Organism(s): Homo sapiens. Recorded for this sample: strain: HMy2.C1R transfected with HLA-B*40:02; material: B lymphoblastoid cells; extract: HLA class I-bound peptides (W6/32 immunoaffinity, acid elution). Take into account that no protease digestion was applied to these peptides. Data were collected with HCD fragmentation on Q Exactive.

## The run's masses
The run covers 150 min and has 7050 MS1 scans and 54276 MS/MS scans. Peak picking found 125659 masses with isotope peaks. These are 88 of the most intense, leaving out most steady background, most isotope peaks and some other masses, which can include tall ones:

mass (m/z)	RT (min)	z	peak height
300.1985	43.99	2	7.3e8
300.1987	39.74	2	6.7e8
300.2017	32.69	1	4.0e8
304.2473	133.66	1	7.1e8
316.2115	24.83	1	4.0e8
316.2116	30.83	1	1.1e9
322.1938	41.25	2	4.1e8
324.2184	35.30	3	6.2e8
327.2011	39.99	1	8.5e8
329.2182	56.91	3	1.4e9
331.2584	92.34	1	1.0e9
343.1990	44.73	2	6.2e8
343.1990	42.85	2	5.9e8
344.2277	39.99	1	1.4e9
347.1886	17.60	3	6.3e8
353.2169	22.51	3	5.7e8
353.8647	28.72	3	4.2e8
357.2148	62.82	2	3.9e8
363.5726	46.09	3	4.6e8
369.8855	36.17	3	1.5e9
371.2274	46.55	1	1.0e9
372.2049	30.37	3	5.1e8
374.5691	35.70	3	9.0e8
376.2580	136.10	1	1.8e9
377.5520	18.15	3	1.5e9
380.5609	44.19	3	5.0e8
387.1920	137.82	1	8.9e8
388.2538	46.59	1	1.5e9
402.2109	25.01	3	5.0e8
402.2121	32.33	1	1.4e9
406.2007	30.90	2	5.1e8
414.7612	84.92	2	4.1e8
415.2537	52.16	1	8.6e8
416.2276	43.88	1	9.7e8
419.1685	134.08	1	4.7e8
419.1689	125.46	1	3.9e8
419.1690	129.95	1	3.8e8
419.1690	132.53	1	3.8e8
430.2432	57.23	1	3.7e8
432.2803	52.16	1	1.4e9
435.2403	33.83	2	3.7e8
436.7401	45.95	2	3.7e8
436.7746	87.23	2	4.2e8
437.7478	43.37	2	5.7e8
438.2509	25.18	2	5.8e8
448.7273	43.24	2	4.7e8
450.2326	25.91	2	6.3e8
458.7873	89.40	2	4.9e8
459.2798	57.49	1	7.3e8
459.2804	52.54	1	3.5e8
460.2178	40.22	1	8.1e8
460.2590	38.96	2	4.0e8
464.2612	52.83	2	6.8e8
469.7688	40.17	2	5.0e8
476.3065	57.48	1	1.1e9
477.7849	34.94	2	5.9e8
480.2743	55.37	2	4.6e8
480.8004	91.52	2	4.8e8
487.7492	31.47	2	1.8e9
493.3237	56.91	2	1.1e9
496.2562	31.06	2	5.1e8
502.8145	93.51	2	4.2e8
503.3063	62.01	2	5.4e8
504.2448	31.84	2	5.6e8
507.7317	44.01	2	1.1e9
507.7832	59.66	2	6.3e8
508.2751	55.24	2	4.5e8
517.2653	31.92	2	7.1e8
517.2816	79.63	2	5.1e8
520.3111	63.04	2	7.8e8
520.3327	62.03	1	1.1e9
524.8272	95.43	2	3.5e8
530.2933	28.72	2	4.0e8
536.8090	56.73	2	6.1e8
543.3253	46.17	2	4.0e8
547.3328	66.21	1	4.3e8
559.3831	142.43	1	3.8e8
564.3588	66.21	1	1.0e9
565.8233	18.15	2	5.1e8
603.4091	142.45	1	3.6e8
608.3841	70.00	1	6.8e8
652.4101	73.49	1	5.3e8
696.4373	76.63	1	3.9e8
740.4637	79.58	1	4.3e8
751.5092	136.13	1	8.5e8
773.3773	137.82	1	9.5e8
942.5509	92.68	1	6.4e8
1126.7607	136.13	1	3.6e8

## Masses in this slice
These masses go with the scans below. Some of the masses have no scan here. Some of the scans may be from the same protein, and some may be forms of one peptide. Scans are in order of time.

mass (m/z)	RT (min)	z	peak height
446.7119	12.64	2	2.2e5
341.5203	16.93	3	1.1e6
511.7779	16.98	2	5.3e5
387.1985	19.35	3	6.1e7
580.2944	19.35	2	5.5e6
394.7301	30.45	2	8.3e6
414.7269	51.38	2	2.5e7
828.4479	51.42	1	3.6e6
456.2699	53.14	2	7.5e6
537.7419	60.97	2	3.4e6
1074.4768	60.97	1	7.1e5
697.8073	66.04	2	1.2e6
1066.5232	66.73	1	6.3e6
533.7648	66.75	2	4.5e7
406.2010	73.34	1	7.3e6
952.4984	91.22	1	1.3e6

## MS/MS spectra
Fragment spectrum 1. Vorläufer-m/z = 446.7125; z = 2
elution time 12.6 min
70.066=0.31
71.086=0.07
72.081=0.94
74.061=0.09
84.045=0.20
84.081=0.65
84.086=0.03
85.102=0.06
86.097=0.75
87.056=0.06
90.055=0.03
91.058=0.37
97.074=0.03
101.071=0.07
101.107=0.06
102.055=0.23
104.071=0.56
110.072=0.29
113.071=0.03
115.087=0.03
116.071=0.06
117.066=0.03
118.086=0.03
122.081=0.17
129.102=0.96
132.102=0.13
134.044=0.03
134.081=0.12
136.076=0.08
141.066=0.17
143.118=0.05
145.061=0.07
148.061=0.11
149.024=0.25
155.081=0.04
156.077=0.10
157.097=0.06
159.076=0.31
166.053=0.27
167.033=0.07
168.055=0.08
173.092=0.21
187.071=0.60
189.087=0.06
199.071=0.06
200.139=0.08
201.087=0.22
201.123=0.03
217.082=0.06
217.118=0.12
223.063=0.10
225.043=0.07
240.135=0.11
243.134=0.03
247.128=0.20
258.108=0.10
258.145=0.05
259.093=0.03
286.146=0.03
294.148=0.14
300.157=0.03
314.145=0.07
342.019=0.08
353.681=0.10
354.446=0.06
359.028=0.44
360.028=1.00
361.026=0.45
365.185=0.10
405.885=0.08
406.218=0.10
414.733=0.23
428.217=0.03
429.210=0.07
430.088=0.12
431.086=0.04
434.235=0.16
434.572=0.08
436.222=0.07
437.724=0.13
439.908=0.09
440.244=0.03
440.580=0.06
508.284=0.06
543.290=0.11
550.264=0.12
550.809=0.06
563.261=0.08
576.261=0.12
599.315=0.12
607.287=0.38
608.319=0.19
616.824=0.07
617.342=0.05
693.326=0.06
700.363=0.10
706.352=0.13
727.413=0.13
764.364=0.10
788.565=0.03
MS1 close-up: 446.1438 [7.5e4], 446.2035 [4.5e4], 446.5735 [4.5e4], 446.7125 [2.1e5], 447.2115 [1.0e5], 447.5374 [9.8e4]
Peak labels: 166.053 [y1]; 294.148 [y2]; 365.185 [y3]; 436.222 [y4]; 550.264 [y5]; 607.287 [y6]; 706.352 [y7]; 353.681 [y7++]; 187.071 [b2]; 543.290 [y6-CH4SO]; 159.076 [a2]; 258.145 [a3]; 314.145 [internal GNAA]; 72.081 [imm V]; 84.045 [imm E-H2O]; 84.081 [imm K-NH3]; 87.056 [imm N]; 101.107 [imm K]; 102.055 [imm E]
Putative peptide: GEVGNAAKM(ox)
Conf.: 0.99
Source protein: Cytokine-like nuclear factor N-PAC (GLYR1, Q49A26)

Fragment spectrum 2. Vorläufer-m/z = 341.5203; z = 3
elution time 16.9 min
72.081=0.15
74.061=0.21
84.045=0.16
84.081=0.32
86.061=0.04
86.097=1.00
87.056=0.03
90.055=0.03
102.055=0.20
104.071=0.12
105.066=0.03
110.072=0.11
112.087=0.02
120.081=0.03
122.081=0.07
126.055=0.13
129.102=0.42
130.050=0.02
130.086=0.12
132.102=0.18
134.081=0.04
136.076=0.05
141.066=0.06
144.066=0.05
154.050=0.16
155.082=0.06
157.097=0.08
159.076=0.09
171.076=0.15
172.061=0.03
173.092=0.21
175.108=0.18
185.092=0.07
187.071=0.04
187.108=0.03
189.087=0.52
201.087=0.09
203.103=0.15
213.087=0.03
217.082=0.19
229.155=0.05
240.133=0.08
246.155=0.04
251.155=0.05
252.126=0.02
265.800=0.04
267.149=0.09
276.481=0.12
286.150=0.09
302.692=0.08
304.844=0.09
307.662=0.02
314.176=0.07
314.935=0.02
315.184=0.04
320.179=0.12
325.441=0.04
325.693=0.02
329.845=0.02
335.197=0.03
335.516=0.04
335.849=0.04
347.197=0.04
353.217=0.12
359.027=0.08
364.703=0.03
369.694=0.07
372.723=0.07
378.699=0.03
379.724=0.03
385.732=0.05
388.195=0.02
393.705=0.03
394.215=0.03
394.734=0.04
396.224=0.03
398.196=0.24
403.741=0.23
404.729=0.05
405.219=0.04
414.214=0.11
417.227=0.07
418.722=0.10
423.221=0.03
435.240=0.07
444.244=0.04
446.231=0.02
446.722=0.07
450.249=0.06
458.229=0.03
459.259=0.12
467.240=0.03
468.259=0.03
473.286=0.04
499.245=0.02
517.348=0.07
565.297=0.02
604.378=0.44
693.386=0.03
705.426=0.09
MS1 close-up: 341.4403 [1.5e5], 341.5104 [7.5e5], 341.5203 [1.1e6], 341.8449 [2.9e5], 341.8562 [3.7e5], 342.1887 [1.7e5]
Peak labels: 132.102 [y1]; 517.348 [y4]; 604.378 [y5]; 302.692 [y5++]; 705.426 [y6]; 353.217 [y6++]; 403.741 [y7++]; 468.259 [y8++]; 217.082 [b2]; 446.231 [b8++]; 394.734 [y7-H2O++]; 459.259 [y8-H2O++]; 189.087 [a2]; 335.516 [precursor-H2O+++]; 335.849 [precursor-NH3+++]; 473.286 [internal STRK]; 74.061 [imm T]; 84.045 [imm E-H2O]; 84.081 [imm K-NH3]; 86.097 [imm L/I]; 102.055 [imm E]; 112.087 [imm R-NH3]
Putative peptide: SETTSTRKI
Conf.: 0.99
Source protein: E3 ubiquitin/ISG15 ligase TRIM25 (TRIM25, Q14258)

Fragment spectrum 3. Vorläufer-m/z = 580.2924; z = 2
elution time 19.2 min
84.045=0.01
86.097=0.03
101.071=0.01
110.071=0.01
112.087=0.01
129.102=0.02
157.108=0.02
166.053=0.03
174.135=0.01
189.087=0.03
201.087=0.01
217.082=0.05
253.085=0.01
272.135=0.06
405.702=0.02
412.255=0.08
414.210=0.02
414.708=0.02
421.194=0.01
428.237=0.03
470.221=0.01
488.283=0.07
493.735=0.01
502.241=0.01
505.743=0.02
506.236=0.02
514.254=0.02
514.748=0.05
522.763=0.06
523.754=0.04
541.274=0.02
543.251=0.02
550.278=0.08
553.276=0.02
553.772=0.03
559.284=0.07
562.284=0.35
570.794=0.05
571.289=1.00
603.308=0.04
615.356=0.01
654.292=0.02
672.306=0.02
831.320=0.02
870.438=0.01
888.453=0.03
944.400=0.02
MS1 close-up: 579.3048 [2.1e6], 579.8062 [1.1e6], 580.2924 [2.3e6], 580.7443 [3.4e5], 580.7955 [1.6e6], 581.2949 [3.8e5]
Peak labels: 488.283 [y4]; 603.308 [y5]; 888.453 [y7]; 502.241 [y8++]; 272.135 [b2]; 428.237 [b3]; 672.306 [b5]; 414.708 [b6++]; 514.748 [b8++]; 870.438 [y7-H2O]; 493.735 [y8-NH3++]; 654.292 [b5-H2O]; 405.702 [b6-H2O++]; 470.221 [b7-H2O++]; 505.743 [b8-H2O++]; 506.236 [b8-NH3++]; 571.289 [precursor-H2O++]; 201.087 [internal EA]; 84.045 [imm E-H2O]; 86.097 [imm L/I]; 112.087 [imm R-NH3]
Putative peptide: RDREDREAL
Conf.: 0.99
Source protein: Microfibrillar-associated protein 1 (MFAP1, P55081)

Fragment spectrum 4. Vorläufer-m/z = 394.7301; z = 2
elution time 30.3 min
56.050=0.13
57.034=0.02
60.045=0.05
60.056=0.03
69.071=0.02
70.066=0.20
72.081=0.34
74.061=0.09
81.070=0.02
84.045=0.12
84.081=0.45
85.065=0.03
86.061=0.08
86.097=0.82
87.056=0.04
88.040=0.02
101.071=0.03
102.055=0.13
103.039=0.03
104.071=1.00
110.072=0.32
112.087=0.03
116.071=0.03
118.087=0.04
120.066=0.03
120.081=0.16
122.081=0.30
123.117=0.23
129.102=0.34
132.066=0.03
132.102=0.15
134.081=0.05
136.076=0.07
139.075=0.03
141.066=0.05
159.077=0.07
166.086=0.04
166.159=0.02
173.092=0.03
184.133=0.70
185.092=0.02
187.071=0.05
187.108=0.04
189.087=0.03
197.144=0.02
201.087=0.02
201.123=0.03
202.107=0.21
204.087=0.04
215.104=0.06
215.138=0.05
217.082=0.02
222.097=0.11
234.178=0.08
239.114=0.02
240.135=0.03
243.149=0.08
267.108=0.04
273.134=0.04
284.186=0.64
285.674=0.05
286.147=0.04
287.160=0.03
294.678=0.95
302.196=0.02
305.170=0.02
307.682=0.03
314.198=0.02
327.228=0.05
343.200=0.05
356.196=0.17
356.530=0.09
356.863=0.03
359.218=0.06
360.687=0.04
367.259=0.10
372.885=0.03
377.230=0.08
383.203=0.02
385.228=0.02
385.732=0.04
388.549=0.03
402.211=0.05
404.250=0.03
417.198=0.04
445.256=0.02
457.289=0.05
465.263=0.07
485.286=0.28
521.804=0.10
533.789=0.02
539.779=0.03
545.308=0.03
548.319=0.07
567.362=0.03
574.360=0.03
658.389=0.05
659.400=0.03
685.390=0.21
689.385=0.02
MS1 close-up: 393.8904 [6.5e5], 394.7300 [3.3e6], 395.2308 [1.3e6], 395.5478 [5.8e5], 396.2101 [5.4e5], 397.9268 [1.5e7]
Peak labels: 118.087 [y1]; 404.250 [y4]; 574.360 [y6]; 689.385 [y7]; 215.104 [b2]; 187.108 [a2]; 60.045 [imm S]; 72.081 [imm V]; 84.081 [imm K-NH3]; 88.040 [imm D]
Putative peptide: VDAVASKV
Conf.: 0.85
Source protein: Charged multivesicular body protein 1a (CHMP1A, Q9HD42)

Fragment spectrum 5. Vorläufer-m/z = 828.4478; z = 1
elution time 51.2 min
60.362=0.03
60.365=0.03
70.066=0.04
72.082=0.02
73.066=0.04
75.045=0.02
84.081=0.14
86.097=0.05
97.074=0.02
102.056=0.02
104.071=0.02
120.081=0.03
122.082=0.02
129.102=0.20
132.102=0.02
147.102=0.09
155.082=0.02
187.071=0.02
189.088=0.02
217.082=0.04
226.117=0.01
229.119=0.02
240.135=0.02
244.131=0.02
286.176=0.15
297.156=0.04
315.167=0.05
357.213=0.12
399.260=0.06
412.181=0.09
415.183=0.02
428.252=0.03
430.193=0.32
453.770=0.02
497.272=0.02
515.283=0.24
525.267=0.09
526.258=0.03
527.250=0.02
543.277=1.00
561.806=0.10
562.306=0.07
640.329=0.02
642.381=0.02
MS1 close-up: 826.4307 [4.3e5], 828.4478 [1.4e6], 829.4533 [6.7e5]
Peak labels: 132.102 [y1]; 286.176 [y3]; 399.260 [y4]; 642.381 [y6]; 187.071 [b2]; 315.167 [b3]; 430.193 [b4]; 543.277 [b5]; 640.329 [b6]; 412.181 [b4-H2O]; 525.267 [b5-H2O]; 515.283 [a5]; 155.082 [internal PG]; 229.119 [internal DI]; 244.131 [internal KD]; 357.213 [internal KDI]; 70.066 [imm P]; 84.081 [imm K-NH3]; 86.097 [imm L/I]; 102.056 [imm E]
Putative peptide: GEKDIPGL
Conf.: 0.99
Source protein: Small ribosomal subunit protein eS6 (RPS6, P62753)

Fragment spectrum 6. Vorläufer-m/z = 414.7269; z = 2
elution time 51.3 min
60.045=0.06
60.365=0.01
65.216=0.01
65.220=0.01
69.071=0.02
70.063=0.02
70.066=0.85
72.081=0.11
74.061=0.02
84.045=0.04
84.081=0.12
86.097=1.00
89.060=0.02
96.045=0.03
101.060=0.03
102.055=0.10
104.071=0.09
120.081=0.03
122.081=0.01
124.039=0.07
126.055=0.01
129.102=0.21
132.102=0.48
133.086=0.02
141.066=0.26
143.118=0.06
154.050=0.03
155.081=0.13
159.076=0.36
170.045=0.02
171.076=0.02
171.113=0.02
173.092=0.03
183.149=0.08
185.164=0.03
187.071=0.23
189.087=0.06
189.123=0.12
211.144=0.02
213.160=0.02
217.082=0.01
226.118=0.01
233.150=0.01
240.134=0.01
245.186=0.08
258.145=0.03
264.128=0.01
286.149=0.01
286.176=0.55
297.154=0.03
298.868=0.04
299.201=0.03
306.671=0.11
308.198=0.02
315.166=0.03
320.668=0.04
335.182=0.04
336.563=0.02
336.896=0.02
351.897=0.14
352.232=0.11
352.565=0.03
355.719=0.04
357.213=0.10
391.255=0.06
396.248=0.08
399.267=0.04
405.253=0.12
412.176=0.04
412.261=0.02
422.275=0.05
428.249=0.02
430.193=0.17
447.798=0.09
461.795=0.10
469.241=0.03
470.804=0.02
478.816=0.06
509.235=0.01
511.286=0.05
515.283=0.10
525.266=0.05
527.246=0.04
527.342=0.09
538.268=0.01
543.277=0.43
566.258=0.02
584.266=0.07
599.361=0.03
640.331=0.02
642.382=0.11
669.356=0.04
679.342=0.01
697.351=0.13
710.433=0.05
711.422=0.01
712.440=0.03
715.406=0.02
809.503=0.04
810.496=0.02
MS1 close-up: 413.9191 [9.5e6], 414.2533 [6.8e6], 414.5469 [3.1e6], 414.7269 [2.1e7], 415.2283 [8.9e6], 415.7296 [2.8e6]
The same neutral mass as scan 5, in a different charge state and at about the same time. The peaks in common include that scan's b2, b3, b4, b5, b6, y1, y3 and y6.
Peak labels: 132.102 [y1]; 189.123 [y2]; 286.176 [y3]; 642.382 [y6]; 187.071 [b2]; 315.166 [b3]; 430.193 [b4]; 543.277 [b5]; 640.331 [b6]; 320.668 [b6++]; 697.351 [b7]; 171.113 [y2-H2O]; 297.154 [b3-H2O]; 525.266 [b5-H2O]; 679.342 [b7-H2O]; 159.076 [a2]; 515.283 [a5]; 669.356 [a7]; 155.081 [internal PG]; 183.149 [internal IP-CO]; 211.144 [internal IP]; 240.134 [internal EK-H2O]; 258.145 [internal EK]; 357.213 [internal KDI]; 70.066 [imm P]; 84.045 [imm E-H2O]; 84.081 [imm K-NH3]; 86.097 [imm L/I]; 102.055 [imm E]
Putative peptide: GEKDIPGL
Conf.: 0.99
Source protein: Small ribosomal subunit protein eS6 (RPS6, P62753)

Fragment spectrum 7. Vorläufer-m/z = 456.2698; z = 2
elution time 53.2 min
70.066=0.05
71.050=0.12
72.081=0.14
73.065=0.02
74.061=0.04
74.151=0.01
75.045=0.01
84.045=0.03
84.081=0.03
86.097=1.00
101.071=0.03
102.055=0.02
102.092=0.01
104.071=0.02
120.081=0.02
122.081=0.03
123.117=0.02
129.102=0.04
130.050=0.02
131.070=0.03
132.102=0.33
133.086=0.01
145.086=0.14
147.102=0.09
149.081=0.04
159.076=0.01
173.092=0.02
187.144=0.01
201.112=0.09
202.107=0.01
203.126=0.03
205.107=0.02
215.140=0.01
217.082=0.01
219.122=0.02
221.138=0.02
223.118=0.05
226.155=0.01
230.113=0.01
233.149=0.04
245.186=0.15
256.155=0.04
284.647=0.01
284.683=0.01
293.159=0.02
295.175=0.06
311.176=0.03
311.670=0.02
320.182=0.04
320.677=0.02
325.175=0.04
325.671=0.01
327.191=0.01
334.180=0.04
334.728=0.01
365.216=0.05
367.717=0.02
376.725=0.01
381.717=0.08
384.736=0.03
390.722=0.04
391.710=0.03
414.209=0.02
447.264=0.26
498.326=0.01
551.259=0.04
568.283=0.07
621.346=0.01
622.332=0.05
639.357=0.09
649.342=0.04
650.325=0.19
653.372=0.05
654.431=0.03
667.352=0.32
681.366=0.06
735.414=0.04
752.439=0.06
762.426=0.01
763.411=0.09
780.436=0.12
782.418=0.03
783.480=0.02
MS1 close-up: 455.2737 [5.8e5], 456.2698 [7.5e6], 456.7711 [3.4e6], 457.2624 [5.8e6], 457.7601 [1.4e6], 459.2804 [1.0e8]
Peak labels: 132.102 [y1]; 245.186 [y2]; 498.326 [y5]; 654.431 [y6]; 414.209 [b3]; 568.283 [b5]; 284.647 [b5++]; 667.352 [b6]; 334.180 [b6++]; 780.436 [b7]; 390.722 [b7++]; 551.259 [b5-NH3]; 649.342 [b6-H2O]; 650.325 [b6-NH3]; 325.175 [b6-H2O++]; 762.426 [b7-H2O]; 763.411 [b7-NH3]; 381.717 [b7-H2O++]; 101.071 [a1]; 230.113 [a2]; 639.357 [a6]; 752.439 [a7]; 447.264 [precursor-H2O++]; 70.066 [imm P]; 72.081 [imm V]; 84.045 [imm E-H2O]; 86.097 [imm L/I]; 102.055 [imm E]
Putative peptide: QERPGVLL
Conf.: 0.99
Source protein: Tubulin--tyrosine ligase-like protein 12 (TTLL12, Q14166)

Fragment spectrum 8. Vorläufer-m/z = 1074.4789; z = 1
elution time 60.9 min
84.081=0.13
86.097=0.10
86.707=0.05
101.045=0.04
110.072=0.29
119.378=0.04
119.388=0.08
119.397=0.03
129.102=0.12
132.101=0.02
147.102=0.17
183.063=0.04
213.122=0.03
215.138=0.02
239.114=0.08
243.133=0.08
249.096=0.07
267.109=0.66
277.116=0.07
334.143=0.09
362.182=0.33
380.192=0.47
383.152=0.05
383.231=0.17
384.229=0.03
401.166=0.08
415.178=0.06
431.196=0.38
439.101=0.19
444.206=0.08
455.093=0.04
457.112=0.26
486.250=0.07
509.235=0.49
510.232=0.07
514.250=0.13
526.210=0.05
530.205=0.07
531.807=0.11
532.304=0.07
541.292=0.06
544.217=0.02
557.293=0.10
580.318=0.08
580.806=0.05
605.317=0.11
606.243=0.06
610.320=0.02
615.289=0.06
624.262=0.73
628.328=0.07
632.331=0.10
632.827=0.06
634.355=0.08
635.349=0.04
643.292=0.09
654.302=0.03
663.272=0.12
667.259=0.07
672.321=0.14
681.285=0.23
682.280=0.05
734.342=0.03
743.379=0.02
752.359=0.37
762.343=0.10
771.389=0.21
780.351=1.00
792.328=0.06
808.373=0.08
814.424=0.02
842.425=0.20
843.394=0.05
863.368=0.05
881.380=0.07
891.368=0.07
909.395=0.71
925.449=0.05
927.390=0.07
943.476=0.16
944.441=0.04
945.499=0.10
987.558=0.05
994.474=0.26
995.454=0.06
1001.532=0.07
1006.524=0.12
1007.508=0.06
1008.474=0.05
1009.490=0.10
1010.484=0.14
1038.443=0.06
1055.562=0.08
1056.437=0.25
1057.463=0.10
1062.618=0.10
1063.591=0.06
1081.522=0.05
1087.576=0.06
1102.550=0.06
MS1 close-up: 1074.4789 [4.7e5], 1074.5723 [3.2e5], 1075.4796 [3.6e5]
Peak labels: 808.373 [y7]; 267.109 [b2]; 380.192 [b3]; 509.235 [b4]; 624.262 [b5]; 681.285 [b6]; 780.351 [b7]; 909.395 [b8]; 277.116 [y2-H2O]; 663.272 [b6-H2O]; 762.343 [b7-H2O]; 239.114 [a2]; 752.359 [a7]; 215.138 [internal EI-CO]; 243.133 [internal EI]; 401.166 [internal EDGV]; 86.097 [imm L/I]; 110.072 [imm H]
Putative peptide: HEIEDGVEF
Conf.: 0.99
Source protein: Death-associated protein kinase 2 (DAPK2, Q9UIK4)

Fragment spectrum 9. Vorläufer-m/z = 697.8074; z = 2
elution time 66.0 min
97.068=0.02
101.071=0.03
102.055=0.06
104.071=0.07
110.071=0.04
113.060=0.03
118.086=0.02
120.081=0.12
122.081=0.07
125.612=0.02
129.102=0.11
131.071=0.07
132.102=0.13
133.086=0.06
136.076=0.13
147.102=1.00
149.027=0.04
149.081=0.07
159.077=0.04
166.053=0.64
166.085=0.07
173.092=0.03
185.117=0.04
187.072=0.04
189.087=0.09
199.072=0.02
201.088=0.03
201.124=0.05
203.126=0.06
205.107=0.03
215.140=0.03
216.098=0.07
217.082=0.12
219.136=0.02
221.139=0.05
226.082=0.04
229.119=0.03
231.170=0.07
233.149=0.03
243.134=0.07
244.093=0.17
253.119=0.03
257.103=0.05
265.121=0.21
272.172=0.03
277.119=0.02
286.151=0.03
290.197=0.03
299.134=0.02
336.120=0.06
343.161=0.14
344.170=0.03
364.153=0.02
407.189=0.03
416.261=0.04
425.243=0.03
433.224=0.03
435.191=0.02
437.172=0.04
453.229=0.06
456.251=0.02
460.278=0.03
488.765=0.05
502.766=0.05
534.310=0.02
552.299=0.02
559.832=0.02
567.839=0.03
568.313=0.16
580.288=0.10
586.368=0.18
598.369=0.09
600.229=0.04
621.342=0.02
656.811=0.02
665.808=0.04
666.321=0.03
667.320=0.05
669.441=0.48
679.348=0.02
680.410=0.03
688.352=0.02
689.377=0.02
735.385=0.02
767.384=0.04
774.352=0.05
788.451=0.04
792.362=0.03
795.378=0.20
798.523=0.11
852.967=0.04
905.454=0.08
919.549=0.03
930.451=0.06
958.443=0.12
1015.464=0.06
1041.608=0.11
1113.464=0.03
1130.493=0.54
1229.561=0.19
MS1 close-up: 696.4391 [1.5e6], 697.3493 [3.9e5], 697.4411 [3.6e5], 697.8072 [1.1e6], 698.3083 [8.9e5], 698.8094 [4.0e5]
Peak labels: 166.053 [y1]; 265.121 [y2]; 437.172 [y4]; 600.229 [y5]; 286.151 [b2]; 433.224 [b3]; 580.288 [b4]; 667.320 [b5]; 795.378 [b6]; 958.443 [b7]; 1015.464 [b8]; 1130.493 [b9]; 1229.561 [b10]; 201.124 [y2-CH4SO]; 1113.464 [b9-NH3]; 767.384 [a6]; 930.451 [a7]; 665.808 [precursor-CH4SO++]; 336.120 [internal YGD]; 435.191 [internal YGDV]; 101.071 [imm Q]; 102.055 [imm E]; 120.081 [imm F]; 136.076 [imm Y]
Putative peptide: REFFSQYGDVM(ox)
Conf.: 0.99
Source protein: TAR DNA-binding protein 43 (TARDBP, Q13148)

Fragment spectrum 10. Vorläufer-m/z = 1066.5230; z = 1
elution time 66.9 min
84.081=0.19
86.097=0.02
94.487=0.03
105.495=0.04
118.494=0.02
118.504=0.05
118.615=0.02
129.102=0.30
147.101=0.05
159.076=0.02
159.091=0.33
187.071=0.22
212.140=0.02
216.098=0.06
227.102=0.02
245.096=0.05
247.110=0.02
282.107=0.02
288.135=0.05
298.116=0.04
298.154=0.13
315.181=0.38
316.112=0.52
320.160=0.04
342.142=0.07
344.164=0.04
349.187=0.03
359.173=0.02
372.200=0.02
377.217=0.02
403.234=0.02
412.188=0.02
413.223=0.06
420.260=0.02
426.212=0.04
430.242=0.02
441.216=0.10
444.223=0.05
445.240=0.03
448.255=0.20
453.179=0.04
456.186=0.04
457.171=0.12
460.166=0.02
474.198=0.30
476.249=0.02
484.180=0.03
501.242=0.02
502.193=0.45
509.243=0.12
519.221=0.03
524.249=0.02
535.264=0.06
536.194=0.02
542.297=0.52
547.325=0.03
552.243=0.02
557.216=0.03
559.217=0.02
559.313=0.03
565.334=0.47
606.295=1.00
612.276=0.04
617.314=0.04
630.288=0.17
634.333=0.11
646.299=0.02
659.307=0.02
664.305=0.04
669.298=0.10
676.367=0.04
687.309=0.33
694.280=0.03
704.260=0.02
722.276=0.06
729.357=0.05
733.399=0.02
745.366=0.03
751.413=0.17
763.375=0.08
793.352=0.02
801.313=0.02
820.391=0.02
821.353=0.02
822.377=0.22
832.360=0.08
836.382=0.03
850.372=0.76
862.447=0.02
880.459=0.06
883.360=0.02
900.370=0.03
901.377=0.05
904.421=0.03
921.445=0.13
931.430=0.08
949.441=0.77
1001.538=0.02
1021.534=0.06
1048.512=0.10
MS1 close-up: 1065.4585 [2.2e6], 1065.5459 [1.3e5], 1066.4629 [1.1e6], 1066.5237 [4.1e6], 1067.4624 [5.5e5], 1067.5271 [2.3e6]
Peak labels: 565.334 [y5]; 751.413 [y6]; 880.459 [y7]; 187.071 [b2]; 316.112 [b3]; 502.193 [b4]; 630.288 [b5]; 687.309 [b6]; 850.372 [b7]; 949.441 [b8]; 862.447 [y7-H2O]; 484.180 [b4-H2O]; 612.276 [b5-H2O]; 669.298 [b6-H2O]; 832.360 [b7-H2O]; 931.430 [b8-H2O]; 159.076 [a2]; 474.198 [a4]; 822.377 [a7]; 921.445 [a8]; 1048.512 [precursor-H2O]; 315.181 [internal WK]; 320.160 [internal GYV]; 349.187 [internal KGY]; 372.200 [internal WKG]; 426.212 [internal EWK-H2O]; 444.223 [internal EWK]; 448.255 [internal KGYV]; 501.242 [internal EWKG]; 535.264 [internal WKGY]; 84.081 [imm K-NH3]; 159.091 [imm W]
Putative peptide: GEEWKGYVV
Conf.: 0.99
Source protein: Small ribosomal subunit protein eS6 (RPS6, P62753)

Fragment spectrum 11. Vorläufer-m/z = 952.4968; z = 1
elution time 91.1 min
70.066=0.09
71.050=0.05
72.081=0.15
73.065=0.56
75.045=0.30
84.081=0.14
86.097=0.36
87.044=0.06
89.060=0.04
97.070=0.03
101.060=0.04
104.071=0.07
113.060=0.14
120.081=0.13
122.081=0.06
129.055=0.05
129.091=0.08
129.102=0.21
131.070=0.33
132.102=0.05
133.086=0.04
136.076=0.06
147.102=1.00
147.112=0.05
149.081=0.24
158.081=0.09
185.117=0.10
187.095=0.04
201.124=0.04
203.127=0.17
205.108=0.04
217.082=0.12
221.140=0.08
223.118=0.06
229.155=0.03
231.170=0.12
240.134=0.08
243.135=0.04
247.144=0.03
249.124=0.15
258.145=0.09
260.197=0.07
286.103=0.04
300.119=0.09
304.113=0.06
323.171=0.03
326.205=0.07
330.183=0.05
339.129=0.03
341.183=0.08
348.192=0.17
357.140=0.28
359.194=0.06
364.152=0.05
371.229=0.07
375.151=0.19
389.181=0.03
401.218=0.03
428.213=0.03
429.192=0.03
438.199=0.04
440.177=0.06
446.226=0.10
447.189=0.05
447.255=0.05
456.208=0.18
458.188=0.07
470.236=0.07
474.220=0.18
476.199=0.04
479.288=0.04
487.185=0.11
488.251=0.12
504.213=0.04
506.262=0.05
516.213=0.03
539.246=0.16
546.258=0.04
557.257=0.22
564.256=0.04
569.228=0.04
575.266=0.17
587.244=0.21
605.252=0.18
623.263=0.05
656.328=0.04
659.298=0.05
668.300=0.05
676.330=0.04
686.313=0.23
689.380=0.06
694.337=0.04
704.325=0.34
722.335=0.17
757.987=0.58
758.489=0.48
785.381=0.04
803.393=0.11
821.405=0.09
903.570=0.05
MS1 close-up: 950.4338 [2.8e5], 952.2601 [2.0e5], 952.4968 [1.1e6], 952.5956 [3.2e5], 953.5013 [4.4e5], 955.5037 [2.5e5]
Peak labels: 132.102 [y1]; 231.170 [y2]; 479.288 [y4]; 217.082 [b2]; 304.113 [b3]; 375.151 [b4]; 474.220 [b5]; 575.266 [b6]; 722.335 [b7]; 821.405 [b8]; 357.140 [b4-H2O]; 456.208 [b5-H2O]; 557.257 [b6-H2O]; 704.325 [b7-H2O]; 803.393 [b8-H2O]; 446.226 [a5]; 694.337 [a7]; 240.134 [internal SAV-H2O]; 258.145 [internal SAV]; 330.183 [internal VTF-H2O]; 348.192 [internal VTF]; 359.194 [internal SAVT]; 72.081 [imm V]; 86.097 [imm L/I]; 120.081 [imm F]
Putative peptide: SESAVTFVL
Conf.: 0.99
Source protein: SH2 domain-containing protein 2A (SH2D2A, Q9NP31)

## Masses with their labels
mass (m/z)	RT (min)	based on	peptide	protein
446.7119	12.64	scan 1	GEVGNAAKM(ox)	GLYR1
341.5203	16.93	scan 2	SETTSTRKI	TRIM25
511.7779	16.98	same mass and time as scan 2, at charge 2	SETTSTRKI	TRIM25
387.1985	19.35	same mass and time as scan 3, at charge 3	RDREDREAL	MFAP1
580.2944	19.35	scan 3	RDREDREAL	MFAP1
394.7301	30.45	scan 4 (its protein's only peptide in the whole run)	VDAVASKV	CHMP1A (rests on one peptide)
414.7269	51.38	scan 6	GEKDIPGL	RPS6
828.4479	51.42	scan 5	GEKDIPGL	RPS6
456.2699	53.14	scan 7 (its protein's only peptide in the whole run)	QERPGVLL	TTLL12 (rests on one peptide)
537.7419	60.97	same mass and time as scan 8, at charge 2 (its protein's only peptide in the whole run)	HEIEDGVEF	DAPK2 (rests on one peptide)
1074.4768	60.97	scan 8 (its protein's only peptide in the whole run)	HEIEDGVEF	DAPK2 (rests on one peptide)
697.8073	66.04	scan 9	REFFSQYGDVM(ox)	TARDBP
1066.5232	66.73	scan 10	GEEWKGYVV	RPS6
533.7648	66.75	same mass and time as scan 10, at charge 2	GEEWKGYVV	RPS6
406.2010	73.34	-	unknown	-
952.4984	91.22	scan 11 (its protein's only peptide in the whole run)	SESAVTFVL	SH2D2A (rests on one peptide)

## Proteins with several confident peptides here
- Scans 5, 6 and 10: 2 peptides of Small ribosomal subunit protein eS6 (RPS6, P62753). These scans cover residues 42-50 and 117-124 of its 249 residues.